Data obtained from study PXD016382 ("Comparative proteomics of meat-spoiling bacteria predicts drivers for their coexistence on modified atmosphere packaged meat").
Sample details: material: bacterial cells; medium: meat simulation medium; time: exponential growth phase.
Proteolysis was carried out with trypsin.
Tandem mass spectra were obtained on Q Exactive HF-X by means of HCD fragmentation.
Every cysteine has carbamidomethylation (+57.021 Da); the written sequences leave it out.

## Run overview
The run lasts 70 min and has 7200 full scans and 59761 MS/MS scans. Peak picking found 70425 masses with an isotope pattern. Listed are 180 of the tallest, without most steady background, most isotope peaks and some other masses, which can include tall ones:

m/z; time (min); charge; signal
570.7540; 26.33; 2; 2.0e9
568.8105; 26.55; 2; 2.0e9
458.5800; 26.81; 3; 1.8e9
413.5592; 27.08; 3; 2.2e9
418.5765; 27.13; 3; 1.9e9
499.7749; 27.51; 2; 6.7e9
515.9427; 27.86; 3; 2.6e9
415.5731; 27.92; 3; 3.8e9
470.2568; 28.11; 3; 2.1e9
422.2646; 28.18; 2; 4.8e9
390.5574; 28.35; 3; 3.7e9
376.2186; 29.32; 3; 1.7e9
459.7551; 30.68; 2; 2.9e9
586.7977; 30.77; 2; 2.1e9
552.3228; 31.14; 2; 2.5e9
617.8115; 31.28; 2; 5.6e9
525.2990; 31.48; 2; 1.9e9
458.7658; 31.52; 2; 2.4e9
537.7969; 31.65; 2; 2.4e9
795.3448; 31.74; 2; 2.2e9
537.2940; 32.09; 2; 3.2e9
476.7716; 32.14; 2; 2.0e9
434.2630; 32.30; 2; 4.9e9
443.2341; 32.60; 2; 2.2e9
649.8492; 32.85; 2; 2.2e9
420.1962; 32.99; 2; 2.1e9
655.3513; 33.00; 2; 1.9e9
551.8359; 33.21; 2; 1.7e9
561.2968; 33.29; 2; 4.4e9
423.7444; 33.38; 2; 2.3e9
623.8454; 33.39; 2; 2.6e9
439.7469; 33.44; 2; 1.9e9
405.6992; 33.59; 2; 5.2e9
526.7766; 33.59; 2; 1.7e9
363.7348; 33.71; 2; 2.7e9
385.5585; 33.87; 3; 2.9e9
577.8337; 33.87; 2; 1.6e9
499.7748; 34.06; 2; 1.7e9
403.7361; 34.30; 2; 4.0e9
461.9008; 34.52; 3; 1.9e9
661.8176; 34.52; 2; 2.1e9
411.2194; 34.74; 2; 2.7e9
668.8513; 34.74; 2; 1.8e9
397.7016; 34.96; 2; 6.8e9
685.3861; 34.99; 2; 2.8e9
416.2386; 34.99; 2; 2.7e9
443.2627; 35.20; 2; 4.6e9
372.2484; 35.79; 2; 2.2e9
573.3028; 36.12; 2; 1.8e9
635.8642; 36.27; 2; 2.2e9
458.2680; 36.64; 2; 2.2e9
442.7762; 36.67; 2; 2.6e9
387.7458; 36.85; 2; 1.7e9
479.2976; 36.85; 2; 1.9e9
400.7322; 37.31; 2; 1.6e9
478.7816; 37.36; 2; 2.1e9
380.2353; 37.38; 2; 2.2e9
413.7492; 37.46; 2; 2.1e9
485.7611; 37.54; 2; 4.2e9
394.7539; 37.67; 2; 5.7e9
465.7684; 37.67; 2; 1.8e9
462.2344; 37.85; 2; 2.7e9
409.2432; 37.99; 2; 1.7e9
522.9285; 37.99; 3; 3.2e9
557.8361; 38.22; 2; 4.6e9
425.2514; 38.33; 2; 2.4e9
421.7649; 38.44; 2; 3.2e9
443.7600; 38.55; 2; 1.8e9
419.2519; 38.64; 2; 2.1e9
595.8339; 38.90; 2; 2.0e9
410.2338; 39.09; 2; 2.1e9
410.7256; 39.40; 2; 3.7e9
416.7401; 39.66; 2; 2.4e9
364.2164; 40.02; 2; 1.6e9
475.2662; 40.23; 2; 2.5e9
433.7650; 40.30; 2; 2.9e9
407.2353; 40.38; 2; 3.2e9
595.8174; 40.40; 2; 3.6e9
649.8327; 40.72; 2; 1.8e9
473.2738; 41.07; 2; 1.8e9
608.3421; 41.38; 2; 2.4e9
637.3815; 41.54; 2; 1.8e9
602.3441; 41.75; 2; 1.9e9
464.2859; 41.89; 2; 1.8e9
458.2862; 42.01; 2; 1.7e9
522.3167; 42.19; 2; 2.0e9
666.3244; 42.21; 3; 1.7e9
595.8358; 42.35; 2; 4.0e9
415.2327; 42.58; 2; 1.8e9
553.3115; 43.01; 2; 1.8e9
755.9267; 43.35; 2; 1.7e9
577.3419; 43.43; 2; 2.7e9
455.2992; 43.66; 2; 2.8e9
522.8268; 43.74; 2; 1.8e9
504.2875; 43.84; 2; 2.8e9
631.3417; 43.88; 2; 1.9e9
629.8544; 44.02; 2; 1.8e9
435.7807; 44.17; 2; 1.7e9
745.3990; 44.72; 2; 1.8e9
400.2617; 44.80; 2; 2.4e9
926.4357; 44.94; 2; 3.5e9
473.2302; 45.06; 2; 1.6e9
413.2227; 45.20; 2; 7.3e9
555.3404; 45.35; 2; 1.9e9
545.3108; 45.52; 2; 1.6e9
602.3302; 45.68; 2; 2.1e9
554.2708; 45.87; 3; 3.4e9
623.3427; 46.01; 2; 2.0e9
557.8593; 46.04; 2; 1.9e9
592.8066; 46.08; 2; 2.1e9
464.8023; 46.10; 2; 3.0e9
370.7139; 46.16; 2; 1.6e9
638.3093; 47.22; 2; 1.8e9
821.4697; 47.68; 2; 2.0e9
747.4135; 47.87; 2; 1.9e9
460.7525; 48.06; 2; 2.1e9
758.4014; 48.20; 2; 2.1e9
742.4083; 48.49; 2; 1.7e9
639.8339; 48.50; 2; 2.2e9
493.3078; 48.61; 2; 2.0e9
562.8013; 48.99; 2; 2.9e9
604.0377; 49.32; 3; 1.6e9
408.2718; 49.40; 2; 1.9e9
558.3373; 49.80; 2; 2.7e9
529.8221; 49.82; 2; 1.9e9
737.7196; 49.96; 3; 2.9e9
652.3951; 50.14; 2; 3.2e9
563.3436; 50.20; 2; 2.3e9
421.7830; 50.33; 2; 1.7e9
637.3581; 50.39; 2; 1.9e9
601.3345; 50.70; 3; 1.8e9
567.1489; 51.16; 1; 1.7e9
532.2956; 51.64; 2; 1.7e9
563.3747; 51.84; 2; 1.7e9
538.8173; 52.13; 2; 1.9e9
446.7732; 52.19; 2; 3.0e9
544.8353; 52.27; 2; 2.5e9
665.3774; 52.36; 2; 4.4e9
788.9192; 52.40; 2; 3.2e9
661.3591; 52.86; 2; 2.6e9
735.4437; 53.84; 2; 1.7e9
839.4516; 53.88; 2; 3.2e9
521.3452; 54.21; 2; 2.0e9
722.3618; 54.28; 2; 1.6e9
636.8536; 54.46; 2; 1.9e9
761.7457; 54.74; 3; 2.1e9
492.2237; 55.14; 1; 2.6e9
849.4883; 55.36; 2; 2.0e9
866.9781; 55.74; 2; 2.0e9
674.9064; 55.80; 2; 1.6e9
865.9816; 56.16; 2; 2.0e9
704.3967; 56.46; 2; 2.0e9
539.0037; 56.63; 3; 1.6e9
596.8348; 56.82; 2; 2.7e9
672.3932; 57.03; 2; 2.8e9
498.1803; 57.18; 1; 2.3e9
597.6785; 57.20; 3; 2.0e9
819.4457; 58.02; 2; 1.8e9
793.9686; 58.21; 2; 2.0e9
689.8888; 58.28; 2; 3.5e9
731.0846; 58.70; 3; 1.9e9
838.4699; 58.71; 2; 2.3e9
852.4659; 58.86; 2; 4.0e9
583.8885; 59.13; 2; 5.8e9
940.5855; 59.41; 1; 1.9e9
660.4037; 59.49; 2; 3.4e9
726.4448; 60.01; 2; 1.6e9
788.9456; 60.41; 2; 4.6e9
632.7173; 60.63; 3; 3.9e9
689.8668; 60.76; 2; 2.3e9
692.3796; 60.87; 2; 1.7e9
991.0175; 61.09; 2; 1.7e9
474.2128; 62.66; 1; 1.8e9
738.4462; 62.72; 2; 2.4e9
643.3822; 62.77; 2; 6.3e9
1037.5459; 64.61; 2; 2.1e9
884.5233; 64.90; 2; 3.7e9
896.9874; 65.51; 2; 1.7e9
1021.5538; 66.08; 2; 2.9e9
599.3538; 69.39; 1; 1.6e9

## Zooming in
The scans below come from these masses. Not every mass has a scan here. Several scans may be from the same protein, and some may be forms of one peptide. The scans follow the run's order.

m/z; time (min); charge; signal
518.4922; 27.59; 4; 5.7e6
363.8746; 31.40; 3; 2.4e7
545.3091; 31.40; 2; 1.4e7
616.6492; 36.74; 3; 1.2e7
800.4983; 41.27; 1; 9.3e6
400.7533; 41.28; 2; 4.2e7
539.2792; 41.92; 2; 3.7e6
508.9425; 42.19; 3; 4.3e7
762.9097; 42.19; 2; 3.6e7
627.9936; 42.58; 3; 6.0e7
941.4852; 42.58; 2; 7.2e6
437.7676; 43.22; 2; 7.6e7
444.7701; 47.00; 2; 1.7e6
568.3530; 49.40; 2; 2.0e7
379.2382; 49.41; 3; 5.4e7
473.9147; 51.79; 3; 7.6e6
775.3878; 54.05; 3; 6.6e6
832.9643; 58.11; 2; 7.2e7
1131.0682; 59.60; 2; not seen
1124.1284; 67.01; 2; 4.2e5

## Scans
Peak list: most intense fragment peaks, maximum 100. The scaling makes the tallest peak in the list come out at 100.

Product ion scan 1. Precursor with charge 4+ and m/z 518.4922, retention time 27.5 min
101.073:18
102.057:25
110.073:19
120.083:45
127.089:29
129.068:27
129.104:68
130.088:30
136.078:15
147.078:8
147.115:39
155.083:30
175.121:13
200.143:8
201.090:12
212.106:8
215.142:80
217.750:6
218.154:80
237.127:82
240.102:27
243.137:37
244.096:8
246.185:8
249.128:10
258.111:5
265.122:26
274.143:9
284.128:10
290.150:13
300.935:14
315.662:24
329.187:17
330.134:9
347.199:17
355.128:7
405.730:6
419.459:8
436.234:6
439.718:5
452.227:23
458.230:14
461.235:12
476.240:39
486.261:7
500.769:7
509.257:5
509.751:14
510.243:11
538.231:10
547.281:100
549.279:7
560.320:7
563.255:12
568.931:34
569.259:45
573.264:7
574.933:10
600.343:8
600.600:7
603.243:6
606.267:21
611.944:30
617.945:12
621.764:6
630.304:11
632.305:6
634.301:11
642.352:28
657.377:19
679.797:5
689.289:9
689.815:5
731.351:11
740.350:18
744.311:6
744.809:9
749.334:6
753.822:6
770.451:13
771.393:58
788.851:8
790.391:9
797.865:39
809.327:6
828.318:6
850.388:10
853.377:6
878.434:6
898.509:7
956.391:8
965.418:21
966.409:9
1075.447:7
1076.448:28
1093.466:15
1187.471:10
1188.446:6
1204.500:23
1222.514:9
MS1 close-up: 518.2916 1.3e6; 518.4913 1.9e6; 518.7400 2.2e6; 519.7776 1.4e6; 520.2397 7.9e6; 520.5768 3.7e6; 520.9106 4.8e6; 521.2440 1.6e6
Top candidate: none found

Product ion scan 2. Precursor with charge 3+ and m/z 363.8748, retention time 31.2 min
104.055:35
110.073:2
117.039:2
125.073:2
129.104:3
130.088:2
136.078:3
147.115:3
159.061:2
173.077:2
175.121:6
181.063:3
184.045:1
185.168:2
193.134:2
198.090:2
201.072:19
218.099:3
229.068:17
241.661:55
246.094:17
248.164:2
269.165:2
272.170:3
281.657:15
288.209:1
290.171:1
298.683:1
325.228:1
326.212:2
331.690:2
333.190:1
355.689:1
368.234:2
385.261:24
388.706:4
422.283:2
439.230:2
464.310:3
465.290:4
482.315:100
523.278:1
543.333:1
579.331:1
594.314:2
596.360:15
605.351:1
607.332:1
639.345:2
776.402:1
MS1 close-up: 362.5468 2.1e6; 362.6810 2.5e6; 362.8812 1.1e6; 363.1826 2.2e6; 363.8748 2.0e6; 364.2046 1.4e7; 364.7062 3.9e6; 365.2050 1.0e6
Top candidate: VLTHDYITK
Estimated confidence: 0.90
Other possibilities: n/a
Source protein: DNA-binding response regulator in two-component regulatory system with KdpD (kdpE, A0A2X0QFK5)
Marked peaks:
147.115 → y1
248.164 → y2
639.345 → y5
776.402 → y6
388.706 → y6^2+
439.230 → y7^2+
129.104 → y1-H2O
130.088 → y1-NH3
185.168 → a2
110.073 → Imm-H
136.078 → Imm-Y

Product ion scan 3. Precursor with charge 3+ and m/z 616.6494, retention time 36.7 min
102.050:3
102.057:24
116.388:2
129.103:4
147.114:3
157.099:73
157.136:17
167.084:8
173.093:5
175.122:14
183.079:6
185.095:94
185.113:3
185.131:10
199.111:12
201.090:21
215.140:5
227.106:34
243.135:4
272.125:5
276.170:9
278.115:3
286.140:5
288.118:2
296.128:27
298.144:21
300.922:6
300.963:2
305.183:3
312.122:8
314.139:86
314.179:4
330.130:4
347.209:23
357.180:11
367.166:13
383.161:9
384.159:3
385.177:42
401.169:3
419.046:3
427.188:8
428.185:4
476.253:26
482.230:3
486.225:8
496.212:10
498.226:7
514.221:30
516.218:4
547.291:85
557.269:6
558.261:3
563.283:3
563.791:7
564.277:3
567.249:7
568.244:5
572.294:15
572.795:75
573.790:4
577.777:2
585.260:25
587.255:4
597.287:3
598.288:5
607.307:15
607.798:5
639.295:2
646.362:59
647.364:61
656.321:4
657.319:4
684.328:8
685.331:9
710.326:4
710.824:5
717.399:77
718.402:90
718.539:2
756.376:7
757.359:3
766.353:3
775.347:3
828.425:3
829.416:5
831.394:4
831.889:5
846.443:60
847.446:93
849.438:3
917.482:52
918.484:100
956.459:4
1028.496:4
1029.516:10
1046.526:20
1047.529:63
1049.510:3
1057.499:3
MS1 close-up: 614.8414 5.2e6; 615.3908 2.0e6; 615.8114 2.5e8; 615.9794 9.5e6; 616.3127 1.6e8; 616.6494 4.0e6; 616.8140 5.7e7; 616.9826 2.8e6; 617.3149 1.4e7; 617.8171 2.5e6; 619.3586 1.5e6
Top candidate: unknown

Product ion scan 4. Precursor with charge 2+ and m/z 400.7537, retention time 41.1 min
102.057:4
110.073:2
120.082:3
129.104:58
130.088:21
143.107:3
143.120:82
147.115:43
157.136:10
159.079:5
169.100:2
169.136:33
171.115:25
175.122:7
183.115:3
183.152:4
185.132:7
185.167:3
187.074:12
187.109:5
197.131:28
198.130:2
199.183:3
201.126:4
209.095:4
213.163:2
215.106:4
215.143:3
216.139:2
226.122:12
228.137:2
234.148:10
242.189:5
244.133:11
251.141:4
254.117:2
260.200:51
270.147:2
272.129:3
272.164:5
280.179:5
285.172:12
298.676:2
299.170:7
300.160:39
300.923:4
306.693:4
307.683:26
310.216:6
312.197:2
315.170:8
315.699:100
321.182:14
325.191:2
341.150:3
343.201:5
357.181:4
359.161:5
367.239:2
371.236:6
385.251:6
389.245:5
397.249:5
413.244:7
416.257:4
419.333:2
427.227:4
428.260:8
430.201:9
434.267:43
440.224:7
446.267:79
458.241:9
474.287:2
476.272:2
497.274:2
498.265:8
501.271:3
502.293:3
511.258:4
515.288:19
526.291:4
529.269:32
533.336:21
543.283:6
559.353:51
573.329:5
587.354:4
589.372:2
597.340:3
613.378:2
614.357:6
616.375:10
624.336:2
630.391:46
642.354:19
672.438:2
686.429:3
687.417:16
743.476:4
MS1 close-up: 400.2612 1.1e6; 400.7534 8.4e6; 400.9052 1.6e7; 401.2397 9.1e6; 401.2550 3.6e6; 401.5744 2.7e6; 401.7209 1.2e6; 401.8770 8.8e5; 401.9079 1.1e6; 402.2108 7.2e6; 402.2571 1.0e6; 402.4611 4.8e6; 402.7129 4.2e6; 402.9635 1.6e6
Top candidate: GIPVLSSK
Estimated confidence: 0.99
Other possibilities: n/a
Source protein: HPr kinase/phosphorylase (hprK, A0A1D2K0T4)
Marked peaks:
147.115 → y1
234.148 → y2
321.182 → y3
434.267 → y4
533.336 → y5
630.391 → y6
315.699 → y6^2+
743.476 → y7
171.115 → b2
367.239 → b4
129.104 → y1-H2O
130.088 → y1-NH3
216.139 → y2-H2O
416.257 → y4-H2O
306.693 → y6-H2O^2+
143.120 → a2
310.216 → IPV internal
397.249 → PVLS internal
Likely co-fragmented peptide: VDKDAIIGEIK, 3+, precursor 400.91. Ions: b2 215.106, y2 260.200, b3 343.201, y3 389.245, y4 446.267, b5 529.269, y5 559.353, b6 642.354, y6 672.438

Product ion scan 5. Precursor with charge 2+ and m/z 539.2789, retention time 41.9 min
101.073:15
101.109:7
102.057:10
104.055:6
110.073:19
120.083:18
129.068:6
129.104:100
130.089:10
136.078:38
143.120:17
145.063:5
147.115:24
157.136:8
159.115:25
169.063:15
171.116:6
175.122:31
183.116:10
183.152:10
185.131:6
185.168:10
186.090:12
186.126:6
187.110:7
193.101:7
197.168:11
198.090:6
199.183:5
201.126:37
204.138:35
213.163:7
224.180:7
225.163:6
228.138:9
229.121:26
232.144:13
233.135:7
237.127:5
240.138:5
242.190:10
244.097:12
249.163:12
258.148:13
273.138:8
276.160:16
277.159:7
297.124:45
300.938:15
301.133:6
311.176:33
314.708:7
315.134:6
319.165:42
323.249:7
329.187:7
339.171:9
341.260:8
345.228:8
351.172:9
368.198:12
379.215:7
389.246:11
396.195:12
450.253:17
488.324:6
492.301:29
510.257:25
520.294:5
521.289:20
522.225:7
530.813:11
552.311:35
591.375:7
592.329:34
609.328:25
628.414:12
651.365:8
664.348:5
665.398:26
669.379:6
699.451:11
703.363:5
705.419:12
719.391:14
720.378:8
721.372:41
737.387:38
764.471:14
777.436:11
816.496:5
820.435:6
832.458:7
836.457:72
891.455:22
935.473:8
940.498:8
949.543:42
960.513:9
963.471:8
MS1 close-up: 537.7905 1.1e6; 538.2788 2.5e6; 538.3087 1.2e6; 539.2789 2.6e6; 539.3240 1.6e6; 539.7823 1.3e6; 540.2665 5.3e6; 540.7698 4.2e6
Top candidate: EGGIEAAAFGR
Estimated confidence: 0.99
Other possibilities: n/a
Source protein: Alpha-mannosidase (CNY62_00325, A0A1D2LKI2)
Marked peaks:
175.122 → y1
232.144 → y2
379.215 → y3
450.253 → y4
521.289 → y5
592.329 → y6
721.372 → y7
244.097 → b3
703.363 → y7-H2O
169.063 → b2-H2O
339.171 → b4-H2O
102.057 → a1
120.083 → Imm-F

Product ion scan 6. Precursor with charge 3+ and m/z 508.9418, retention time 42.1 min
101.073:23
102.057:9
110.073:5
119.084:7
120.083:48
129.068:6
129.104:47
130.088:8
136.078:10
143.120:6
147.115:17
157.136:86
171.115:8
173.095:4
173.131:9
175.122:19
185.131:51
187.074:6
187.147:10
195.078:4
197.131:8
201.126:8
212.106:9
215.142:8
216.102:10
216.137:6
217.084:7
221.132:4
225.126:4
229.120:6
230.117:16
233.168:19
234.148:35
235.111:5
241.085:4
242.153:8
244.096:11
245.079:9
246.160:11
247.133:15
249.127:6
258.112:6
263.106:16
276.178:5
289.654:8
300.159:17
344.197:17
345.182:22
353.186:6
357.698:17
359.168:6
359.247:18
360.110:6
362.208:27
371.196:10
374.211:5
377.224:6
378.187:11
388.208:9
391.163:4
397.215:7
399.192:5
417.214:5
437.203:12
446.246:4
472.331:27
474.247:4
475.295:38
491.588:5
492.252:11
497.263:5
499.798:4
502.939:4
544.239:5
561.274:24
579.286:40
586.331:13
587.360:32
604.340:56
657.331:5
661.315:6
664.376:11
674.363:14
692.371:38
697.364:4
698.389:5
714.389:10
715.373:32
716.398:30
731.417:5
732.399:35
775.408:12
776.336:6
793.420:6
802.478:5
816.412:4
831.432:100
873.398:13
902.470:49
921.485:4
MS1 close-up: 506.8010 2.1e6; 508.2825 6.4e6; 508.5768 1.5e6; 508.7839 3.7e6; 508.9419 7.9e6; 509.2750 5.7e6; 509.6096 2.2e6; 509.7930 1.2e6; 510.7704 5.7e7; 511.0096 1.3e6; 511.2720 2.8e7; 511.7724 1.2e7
Top candidate: KFTDSLTQEIQSK
Estimated confidence: 0.99
Other possibilities: n/a
Source protein: HPr kinase/phosphorylase (hprK, A0A1D2K0T4)
Marked peaks:
147.115 → y1
234.148 → y2
362.208 → y3
475.295 → y4
604.340 → y5
732.399 → y6
276.178 → b2
377.224 → b3
492.252 → b4
579.286 → b5
692.371 → b6
793.420 → b7
397.215 → b7^2+
921.485 → b8
129.104 → y1-H2O
130.088 → y1-NH3
216.137 → y2-H2O
344.197 → y3-H2O
345.182 → y3-NH3
173.095 → y3-NH3^2+
586.331 → y5-H2O
714.389 → y6-H2O
715.373 → y6-NH3
357.698 → y6-H2O^2+
474.247 → b4-H2O
561.274 → b5-H2O
674.363 → b6-H2O
775.408 → b7-H2O
388.208 → b7-H2O^2+
664.376 → a6
502.939 → parent-H2O^3+
353.186 → QEI-H2O internal
371.196 → QEI internal
101.073 → Imm-Q
102.057 → Imm-E
120.083 → Imm-F

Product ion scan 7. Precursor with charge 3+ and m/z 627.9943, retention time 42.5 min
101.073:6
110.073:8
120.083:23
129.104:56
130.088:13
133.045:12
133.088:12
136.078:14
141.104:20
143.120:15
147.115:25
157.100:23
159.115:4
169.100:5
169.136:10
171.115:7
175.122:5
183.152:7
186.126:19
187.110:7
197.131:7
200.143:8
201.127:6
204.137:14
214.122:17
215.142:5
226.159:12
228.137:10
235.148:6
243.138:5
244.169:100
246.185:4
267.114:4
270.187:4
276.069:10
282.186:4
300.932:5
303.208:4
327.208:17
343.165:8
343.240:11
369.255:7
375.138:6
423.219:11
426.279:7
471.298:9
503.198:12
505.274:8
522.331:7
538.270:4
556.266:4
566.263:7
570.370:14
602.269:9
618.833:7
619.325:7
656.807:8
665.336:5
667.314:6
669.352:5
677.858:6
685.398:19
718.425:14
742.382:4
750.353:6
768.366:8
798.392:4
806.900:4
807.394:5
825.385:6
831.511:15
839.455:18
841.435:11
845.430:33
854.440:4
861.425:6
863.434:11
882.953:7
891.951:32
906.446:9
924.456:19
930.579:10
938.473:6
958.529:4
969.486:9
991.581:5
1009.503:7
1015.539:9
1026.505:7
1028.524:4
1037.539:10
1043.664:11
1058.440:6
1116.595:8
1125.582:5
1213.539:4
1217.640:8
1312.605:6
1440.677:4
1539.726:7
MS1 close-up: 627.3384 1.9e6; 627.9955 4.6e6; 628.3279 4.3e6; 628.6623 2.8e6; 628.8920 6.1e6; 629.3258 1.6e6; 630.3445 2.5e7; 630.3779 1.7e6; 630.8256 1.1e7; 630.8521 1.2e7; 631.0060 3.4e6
Top candidate: VGLEEHTTGICDVQVPK
Estimated confidence: 0.99
Other possibilities: n/a
Source protein: HPr kinase/phosphorylase (hprK, A0A1D2K0T4)
Marked peaks:
147.115 → y1
244.169 → y2
343.240 → y3
471.298 → y4
570.370 → y5
685.398 → y6
845.430 → y7
423.219 → y7^2+
1015.539 → y9
1116.595 → y10
1217.640 → y11
677.858 → y12^2+
742.382 → y13^2+
806.900 → y14^2+
538.270 → y14^3+
863.434 → y15^2+
891.951 → y16^2+
157.100 → b2
270.187 → b3
665.336 → b6
924.456 → b9
1037.539 → b10
1312.605 → b12
656.807 → b12^2+
1539.726 → b14
130.088 → y1-NH3
226.159 → y2-H2O
798.392 → y14-NH3^2+
854.440 → y15-H2O^2+
882.953 → y16-H2O^2+
906.446 → b9-H2O
129.104 → a2
143.120 → GL-CO internal
169.136 → VP-CO internal
171.115 → GL internal
197.131 → VP internal
200.143 → VQ-CO internal
215.142 → LE-CO internal
228.137 → VQ internal
243.138 → LE internal
267.114 → EH internal
276.069 → CD internal
343.165 → DVQ internal
375.138 → CDV internal
503.198 → CDVQ internal
101.073 → Imm-Q
110.073 → Imm-H
133.045 → Imm-C(cam)
807.394 → y14^2+ 13C
Likely co-fragmented peptide: NVLVIGADKLSK, 2+, precursor 628.89. Ions: b2 214.122, b3 327.208, b4 426.279, y7 718.425, y8 831.511, y9 930.579, y10 1043.664

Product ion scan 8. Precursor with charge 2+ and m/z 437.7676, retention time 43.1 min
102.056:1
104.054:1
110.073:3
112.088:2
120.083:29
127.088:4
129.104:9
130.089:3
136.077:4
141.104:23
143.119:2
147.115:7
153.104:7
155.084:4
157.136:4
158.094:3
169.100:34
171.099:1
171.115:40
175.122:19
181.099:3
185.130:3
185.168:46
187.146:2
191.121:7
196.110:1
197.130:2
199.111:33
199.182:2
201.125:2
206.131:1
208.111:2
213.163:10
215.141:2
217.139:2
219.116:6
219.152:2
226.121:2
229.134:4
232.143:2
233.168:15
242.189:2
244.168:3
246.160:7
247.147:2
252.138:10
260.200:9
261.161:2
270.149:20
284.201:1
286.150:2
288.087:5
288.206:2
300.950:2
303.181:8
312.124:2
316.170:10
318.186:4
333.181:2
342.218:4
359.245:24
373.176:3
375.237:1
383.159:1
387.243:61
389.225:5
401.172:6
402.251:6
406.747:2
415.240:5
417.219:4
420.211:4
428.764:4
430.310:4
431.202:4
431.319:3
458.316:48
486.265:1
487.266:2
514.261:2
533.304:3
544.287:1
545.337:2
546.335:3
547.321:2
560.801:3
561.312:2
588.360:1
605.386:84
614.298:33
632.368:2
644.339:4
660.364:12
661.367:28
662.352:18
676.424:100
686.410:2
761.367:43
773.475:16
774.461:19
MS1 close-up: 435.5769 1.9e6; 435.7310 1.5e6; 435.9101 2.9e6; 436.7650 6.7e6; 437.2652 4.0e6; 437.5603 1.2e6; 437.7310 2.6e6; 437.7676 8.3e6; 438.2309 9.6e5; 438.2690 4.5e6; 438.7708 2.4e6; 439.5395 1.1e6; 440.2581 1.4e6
Top candidate: TPAFVIAR
Estimated confidence: 0.99
Other possibilities: n/a
Source protein: HPr kinase/phosphorylase (hprK, A0A1D2K0T4)
Marked peaks:
175.122 → y1
246.160 → y2
359.245 → y3
458.316 → y4
605.386 → y5
676.424 → y6
773.475 → y7
387.243 → y7^2+
199.111 → b2
270.149 → b3
417.219 → b4
158.094 → y1-NH3
229.134 → y2-NH3
342.218 → y3-NH3
588.360 → y5-NH3
181.099 → b2-H2O
252.138 → b3-H2O
171.115 → a2
389.225 → a4
428.764 → parent-H2O^2+
141.104 → PA-CO internal
157.136 → IA-CO internal
169.100 → PA internal
185.130 → IA internal
185.168 → VI-CO internal
191.121 → AF-CO internal
213.163 → VI internal
219.116 → AF internal
219.152 → FV-CO internal
247.147 → FV internal
284.201 → VIA internal
316.170 → PAF internal
318.186 → AFV internal
415.240 → PAFV internal
112.088 → Imm-R-NH3
120.083 → Imm-F

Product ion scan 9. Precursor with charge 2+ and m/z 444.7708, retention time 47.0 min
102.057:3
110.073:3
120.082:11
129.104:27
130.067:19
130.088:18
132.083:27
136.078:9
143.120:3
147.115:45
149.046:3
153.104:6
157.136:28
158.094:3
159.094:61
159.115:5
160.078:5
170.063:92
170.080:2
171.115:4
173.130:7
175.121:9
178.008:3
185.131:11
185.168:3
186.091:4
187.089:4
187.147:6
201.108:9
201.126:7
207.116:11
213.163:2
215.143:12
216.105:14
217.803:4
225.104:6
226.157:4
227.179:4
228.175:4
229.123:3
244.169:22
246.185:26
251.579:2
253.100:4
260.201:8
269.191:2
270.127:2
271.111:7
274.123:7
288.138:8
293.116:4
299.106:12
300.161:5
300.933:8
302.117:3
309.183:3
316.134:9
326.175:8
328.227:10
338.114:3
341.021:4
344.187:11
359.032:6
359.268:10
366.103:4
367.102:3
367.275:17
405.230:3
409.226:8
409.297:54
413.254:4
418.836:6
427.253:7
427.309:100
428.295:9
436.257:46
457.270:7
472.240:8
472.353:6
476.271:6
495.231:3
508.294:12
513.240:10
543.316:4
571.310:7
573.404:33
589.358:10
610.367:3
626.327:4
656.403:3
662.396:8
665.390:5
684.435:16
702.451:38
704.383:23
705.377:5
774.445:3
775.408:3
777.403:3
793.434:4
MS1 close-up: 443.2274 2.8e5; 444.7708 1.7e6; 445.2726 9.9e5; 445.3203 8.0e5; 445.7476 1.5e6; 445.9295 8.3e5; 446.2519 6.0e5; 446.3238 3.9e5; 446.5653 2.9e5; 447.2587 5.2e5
Top candidate: WETLIVK
Estimated confidence: 0.99
Other possibilities: n/a
Source protein: ABC transporter (CNY62_03295, A0A1D2JTI7)
Marked peaks:
147.115 → y1
246.185 → y2
359.268 → y3
472.353 → y4
573.404 → y5
702.451 → y6
316.134 → b2
129.104 → y1-H2O
130.088 → y1-NH3
228.175 → y2-H2O
684.435 → y6-H2O
288.138 → a2
436.257 → parent-NH3^2+
326.175 → ETL-H2O internal
328.227 → TLI internal
344.187 → ETL internal
457.270 → ETLI internal
102.057 → Imm-E
159.094 → Imm-W

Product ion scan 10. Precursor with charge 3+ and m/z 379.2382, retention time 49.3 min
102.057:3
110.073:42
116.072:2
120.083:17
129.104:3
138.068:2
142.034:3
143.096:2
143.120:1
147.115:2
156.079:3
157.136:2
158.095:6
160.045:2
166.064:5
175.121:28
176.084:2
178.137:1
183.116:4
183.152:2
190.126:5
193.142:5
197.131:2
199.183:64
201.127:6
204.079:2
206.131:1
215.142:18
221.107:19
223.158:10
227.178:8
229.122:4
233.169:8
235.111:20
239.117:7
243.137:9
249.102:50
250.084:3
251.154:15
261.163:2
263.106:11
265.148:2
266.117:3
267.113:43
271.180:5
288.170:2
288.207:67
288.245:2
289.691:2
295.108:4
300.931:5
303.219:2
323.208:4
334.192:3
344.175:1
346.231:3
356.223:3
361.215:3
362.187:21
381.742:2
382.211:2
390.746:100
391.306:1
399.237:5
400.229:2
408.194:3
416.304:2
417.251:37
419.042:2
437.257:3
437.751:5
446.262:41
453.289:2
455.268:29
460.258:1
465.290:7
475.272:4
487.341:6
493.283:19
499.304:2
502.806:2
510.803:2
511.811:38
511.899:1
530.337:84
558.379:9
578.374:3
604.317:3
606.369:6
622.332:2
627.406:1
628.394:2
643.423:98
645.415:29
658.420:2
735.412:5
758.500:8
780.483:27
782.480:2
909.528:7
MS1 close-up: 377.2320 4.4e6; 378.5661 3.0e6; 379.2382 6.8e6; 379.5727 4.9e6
Top candidate: LIEHLLEIR
Estimated confidence: 0.99
Other possibilities: n/a
Source protein: HPr kinase/phosphorylase (hprK, A0A1D2K0T4)
Marked peaks:
175.121 → y1
288.207 → y2
417.251 → y3
530.337 → y4
643.423 → y5
780.483 → y6
390.746 → y6^2+
909.528 → y7
455.268 → y7^2+
511.811 → y8^2+
227.178 → b2
356.223 → b3
493.283 → b4
606.369 → b5
158.095 → y1-NH3
271.180 → y2-NH3
399.237 → y3-H2O
400.229 → y3-NH3
381.742 → y6-H2O^2+
446.262 → y7-H2O^2+
502.806 → y8-H2O^2+
475.272 → b4-H2O
199.183 → a2
465.290 → a4
578.374 → a5
215.142 → IE-CO internal
223.158 → HL-CO internal
239.117 → EH-CO internal
243.137 → IE internal
249.102 → EH-H2O internal
251.154 → HL internal
267.113 → EH internal
102.057 → Imm-E
110.073 → Imm-H

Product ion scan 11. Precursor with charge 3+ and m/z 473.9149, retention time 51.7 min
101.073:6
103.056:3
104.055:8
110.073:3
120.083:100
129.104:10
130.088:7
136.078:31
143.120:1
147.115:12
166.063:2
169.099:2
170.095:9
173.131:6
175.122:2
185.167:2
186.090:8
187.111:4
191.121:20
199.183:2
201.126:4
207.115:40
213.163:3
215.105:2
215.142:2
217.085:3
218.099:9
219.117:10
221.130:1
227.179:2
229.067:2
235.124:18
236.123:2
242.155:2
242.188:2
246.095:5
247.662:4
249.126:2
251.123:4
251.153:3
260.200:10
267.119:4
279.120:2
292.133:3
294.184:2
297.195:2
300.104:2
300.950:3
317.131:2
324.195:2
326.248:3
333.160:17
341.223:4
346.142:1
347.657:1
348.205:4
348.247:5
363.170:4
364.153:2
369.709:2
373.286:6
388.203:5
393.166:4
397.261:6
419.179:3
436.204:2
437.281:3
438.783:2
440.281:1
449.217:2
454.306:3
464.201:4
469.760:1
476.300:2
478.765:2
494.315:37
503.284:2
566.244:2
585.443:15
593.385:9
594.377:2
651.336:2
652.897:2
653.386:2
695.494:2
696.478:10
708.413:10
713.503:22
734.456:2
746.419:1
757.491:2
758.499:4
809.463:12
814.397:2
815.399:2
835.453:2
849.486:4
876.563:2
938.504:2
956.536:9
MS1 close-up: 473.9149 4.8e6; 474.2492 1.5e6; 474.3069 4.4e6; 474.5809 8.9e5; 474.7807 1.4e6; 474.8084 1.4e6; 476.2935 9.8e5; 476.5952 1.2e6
Top candidate: FANMFTDVPHLK
Estimated confidence: 0.99
Other possibilities: n/a
Source protein: ABC transporter (CNY62_03295, A0A1D2JTI7)
Marked peaks:
147.115 → y1
260.200 → y2
397.261 → y3
494.315 → y4
247.662 → y4^2+
593.385 → y5
297.195 → y5^2+
708.413 → y6
809.463 → y7
956.536 → y8
219.117 → b2
333.160 → b3
464.201 → b4
129.104 → y1-H2O
130.088 → y1-NH3
242.188 → y2-H2O
469.760 → y8-H2O^2+
191.121 → a2
436.204 → a4
186.090 → AN internal
187.111 → DV-CO internal
215.105 → DV internal
217.085 → TD internal
218.099 → NM-CO internal
221.130 → FT-CO internal
235.124 → PH internal
246.095 → NM internal
249.126 → FT internal
251.123 → MF-CO internal
251.153 → HL internal
279.120 → MF internal
317.131 → ANM internal
346.142 → FTD-H2O internal
348.205 → PHL internal
364.153 → FTD internal
393.166 → NMF internal
449.217 → DVPH internal
104.055 → Imm-M
110.073 → Imm-H
120.083 → Imm-F
Likely co-fragmented peptide: AYQLVLLK, 2+, precursor 474.31. Ions: b3 363.170, y3 373.286, y5 585.443, y6 713.503, y7 876.563

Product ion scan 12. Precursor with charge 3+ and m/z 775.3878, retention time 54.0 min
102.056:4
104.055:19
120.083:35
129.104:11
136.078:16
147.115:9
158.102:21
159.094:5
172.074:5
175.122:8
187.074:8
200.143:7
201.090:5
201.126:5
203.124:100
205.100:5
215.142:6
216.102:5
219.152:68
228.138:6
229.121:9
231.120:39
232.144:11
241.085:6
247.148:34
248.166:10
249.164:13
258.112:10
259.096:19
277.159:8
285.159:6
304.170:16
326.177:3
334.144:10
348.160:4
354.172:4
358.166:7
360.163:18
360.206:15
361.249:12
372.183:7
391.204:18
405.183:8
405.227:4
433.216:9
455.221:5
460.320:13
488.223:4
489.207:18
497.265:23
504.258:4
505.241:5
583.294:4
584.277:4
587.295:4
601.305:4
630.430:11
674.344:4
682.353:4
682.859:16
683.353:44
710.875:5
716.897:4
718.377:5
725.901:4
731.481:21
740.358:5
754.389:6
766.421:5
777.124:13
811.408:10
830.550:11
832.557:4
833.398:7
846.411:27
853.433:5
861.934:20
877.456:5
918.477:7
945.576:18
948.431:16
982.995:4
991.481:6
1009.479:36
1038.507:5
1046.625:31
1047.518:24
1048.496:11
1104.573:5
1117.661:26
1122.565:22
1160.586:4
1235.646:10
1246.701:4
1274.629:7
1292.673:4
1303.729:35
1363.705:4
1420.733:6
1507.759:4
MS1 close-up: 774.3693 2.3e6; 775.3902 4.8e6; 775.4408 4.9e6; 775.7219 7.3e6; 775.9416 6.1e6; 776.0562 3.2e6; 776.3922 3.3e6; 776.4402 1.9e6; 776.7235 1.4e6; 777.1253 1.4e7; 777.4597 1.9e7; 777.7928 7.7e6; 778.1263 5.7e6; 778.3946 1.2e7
Top candidate: MVEEITNSGQLLYYWHQGR
Estimated confidence: 0.99
Other possibilities: n/a
Source protein: Uncharacterized protein (BTBSAS_40052, A0A2X0QXV9)
Marked peaks:
175.122 → y1
232.144 → y2
360.206 → y3
497.265 → y4
683.353 → y5
846.411 → y6
1009.479 → y7
505.241 → y7^2+
1122.565 → y8
1235.646 → y9
1363.705 → y10
682.353 → y10^2+
1420.733 → y11
710.875 → y11^2+
1507.759 → y12
754.389 → y12^2+
811.408 → y13^2+
861.934 → y14^2+
918.477 → y15^2+
982.995 → y16^2+
1047.518 → y17^2+
231.120 → b2
360.163 → b3
489.207 → b4
853.433 → y14-NH3^2+
1038.507 → y17-H2O^2+
584.277 → b5-H2O
203.124 → a2
354.172 → EEI-H2O internal
358.166 → VEE internal
372.183 → EEI internal
102.056 → Imm-E
104.055 → Imm-M
136.078 → Imm-Y
159.094 → Imm-W
Likely co-fragmented peptide: VFGEATDVTGIVLTK, 2+, precursor 775.44. Ions: y1 147.115, b2 247.148, b3 304.170, y3 361.249, b4 433.216, y4 460.320, y6 630.430, y7 731.481, y8 830.550, y9 945.576, y10 1046.625, y11 1117.661, y12 1246.701, y13 1303.729

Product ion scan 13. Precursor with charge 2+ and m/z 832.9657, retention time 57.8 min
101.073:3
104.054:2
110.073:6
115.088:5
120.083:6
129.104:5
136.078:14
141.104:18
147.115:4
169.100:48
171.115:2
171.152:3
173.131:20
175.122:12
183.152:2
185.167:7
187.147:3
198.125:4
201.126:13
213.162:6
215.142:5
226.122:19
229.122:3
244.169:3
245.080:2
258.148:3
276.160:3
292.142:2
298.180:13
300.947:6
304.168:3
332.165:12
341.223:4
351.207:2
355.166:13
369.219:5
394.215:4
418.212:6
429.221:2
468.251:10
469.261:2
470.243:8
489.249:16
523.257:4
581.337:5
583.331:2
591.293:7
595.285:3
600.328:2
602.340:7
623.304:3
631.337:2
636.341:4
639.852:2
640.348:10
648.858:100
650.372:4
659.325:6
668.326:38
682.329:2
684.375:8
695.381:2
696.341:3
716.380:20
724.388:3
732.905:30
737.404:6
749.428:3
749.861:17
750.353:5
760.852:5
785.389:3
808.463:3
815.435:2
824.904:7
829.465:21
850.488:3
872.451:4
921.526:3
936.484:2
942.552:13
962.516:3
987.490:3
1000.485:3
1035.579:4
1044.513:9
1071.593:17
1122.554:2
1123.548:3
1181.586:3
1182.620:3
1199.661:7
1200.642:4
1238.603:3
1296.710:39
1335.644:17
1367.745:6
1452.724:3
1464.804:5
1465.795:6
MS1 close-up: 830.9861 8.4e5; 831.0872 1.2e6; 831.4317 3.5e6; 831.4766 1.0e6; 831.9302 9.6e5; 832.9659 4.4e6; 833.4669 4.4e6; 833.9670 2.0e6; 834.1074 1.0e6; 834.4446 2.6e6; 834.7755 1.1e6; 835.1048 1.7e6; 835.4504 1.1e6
Top candidate: SLPAPQELLNIANER
Estimated confidence: 0.99
Other possibilities: n/a
Source protein: HPr kinase/phosphorylase (hprK, A0A1D2K0T4)
Marked peaks:
175.122 → y1
304.168 → y2
418.212 → y3
489.249 → y4
602.340 → y5
716.380 → y6
829.465 → y7
942.552 → y8
1071.593 → y9
1199.661 → y10
600.328 → y10^2+
1296.710 → y11
648.858 → y11^2+
1367.745 → y12
684.375 → y12^2+
1464.804 → y13
732.905 → y13^2+
201.126 → b2
298.180 → b3
369.219 → b4
1182.620 → y10-NH3
639.852 → y11-H2O^2+
640.348 → y11-NH3^2+
724.388 → y13-NH3^2+
351.207 → b4-H2O
173.131 → a2
341.223 → a4
141.104 → PA-CO internal
169.100 → PA internal
198.125 → PQ-CO internal
226.122 → PQ internal
355.166 → PQE internal
394.215 → PAPQ internal
468.251 → PQEL internal
523.257 → PAPQE internal
581.337 → PQELL internal
636.341 → PAPQEL internal
695.381 → PQELLN internal
101.073 → Imm-Q
1465.795 → y13 13C

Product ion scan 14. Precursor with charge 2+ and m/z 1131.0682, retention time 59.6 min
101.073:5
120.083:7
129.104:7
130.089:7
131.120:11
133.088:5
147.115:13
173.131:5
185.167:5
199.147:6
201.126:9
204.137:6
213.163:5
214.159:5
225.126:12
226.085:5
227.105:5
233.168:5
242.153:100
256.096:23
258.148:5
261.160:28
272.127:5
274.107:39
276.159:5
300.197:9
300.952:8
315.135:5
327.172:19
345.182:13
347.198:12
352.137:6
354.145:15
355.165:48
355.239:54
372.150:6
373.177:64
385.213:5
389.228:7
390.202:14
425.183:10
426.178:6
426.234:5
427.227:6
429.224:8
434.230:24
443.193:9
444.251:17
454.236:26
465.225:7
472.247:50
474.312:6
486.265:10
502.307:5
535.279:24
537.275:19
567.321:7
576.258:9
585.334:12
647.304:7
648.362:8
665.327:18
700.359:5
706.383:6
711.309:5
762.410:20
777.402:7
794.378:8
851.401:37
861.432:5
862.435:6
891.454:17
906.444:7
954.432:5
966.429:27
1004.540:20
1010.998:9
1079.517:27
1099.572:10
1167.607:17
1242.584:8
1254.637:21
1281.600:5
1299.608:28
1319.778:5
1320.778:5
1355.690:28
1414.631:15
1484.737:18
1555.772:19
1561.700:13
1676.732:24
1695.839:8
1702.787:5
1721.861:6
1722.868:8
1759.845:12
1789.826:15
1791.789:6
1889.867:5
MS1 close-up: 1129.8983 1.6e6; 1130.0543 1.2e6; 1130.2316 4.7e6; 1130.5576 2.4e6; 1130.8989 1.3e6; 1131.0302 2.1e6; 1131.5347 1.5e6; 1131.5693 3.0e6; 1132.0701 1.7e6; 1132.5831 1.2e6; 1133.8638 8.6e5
Top candidate: IQLFGM[Oxidation]AETSYLENLTSAEK
Estimated confidence: 0.99
Other possibilities: n/a
Source protein: HPr kinase/phosphorylase (hprK, A0A1D2K0T4)
Marked peaks:
147.115 → y1
276.159 → y2
347.198 → y3
434.230 → y4
535.279 → y5
648.362 → y6
762.410 → y7
891.454 → y8
1004.540 → y9
1167.607 → y10
1254.637 → y11
1355.690 → y12
1484.737 → y13
1555.772 → y14
1759.845 → y16
242.153 → b2
355.239 → b3
502.307 → b4
777.402 → b7
906.444 → b8
129.104 → y1-H2O
130.089 → y1-NH3
258.148 → y2-H2O
1695.839 → y16-CH4SO
1889.867 → y17-NH3
225.126 → b2-NH3
214.159 → a2
474.312 → a4
352.137 → FGM[Oxidation] internal
465.225 → LFGM[Oxidation] internal
101.073 → Imm-Q
120.083 → Imm-F
Likely co-fragmented peptide: GDTVVIDFDGYLDGEQFEGGK, 2+, precursor 1131.03. Ions: y2 204.137, y3 261.160, b3 274.107, b4 373.177, y4 390.202, b5 472.247, y5 537.275, b6 585.334, b7 700.359, y7 794.378, y8 851.401, y9 966.429, y10 1079.517, y11 1242.584, y12 1299.608, y13 1414.631, y14 1561.700, y15 1676.732, y16 1789.826

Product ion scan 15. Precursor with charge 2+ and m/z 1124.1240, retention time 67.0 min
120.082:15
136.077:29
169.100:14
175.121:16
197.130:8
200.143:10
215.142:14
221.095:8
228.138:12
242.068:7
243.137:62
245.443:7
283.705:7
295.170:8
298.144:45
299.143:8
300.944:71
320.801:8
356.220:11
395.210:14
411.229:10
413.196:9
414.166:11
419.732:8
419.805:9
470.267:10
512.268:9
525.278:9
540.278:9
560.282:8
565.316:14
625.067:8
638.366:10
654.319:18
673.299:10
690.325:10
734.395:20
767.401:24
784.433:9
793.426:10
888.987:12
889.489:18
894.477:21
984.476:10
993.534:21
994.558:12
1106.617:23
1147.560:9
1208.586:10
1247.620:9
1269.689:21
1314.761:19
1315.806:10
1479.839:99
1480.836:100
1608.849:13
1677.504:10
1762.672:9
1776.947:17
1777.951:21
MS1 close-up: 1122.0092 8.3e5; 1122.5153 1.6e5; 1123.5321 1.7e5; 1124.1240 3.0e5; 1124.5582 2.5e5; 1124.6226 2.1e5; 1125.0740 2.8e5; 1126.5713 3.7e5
Top candidate: IELNPAEPIYIVTEVGIGYR with an M+1 precursor
Estimated confidence: 0.99
Other possibilities: n/a
Source protein: DNA-binding response regulator in two-component regulatory system with KdpD (kdpE, A0A2X0QFK5)
Marked peaks:
175.121 → y1
395.210 → y3
565.316 → y5
793.426 → y7
894.477 → y8
993.534 → y9
1106.617 → y10
1269.689 → y11
1479.839 → y13
1608.849 → y14
1776.947 → y16
888.987 → y16^2+
243.137 → b2
356.220 → b3
470.267 → b4
638.366 → b6
767.401 → b7
215.142 → a2
169.100 → PA internal
200.143 → LN-CO internal
221.095 → GY internal
228.138 → LN internal
298.144 → PAE internal
411.229 → AEPI internal
136.077 → Imm-Y
889.489 → y16^2+ 13C
1480.836 → y13 13C
1777.951 → y16 13C

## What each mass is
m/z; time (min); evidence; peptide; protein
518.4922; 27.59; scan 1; unassigned; -
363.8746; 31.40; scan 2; VLTHDYITK; kdpE
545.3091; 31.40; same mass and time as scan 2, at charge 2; VLTHDYITK; kdpE
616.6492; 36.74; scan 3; unassigned; -
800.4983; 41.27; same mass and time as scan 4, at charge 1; GIPVLSSK; hprK
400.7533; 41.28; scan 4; GIPVLSSK; hprK
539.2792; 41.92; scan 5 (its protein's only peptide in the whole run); EGGIEAAAFGR; Alpha-mannosidase (A0A1D2LKI2) (rests on one peptide)
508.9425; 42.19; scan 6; KFTDSLTQEIQSK; hprK
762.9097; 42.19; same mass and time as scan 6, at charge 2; KFTDSLTQEIQSK; hprK
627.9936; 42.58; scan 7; VGLEEHTTGICDVQVPK; hprK
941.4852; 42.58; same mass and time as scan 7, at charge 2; VGLEEHTTGICDVQVPK; hprK
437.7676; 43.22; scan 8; TPAFVIAR; hprK
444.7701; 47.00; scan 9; WETLIVK; ABC transporter (A0A1D2JTI7)
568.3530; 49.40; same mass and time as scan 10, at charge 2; LIEHLLEIR; hprK
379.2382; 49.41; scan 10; LIEHLLEIR; hprK
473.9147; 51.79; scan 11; FANMFTDVPHLK; ABC transporter (A0A1D2JTI7)
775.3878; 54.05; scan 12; MVEEITNSGQLLYYWHQGR; Uncharacterized protein (A0A2X0QXV9)
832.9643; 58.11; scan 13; SLPAPQELLNIANER; hprK
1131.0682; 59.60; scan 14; IQLFGM[Oxidation]AETSYLENLTSAEK; hprK
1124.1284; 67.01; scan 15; IELNPAEPIYIVTEVGIGYR with an M+1 precursor; kdpE

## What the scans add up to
- Scans 2 and 15: 2 peptides of DNA-binding response regulator in two-component regulatory system with KdpD (kdpE, A0A2X0QFK5). These scans cover residues 171-179 and 203-222 of its 228 residues.
- Scans 4, 6, 7, 8, 10, 13 and 14: 7 peptides of HPr kinase/phosphorylase (hprK, A0A1D2K0T4). These scans cover residues 54-73, 85-115, 198-206, 246-262 and 296-308 of its 312 residues.
- Scans 9 and 11: 2 peptides of ABC transporter (CNY62_03295, A0A1D2JTI7). These scans cover residues 213-219 and 230-241 of its 403 residues.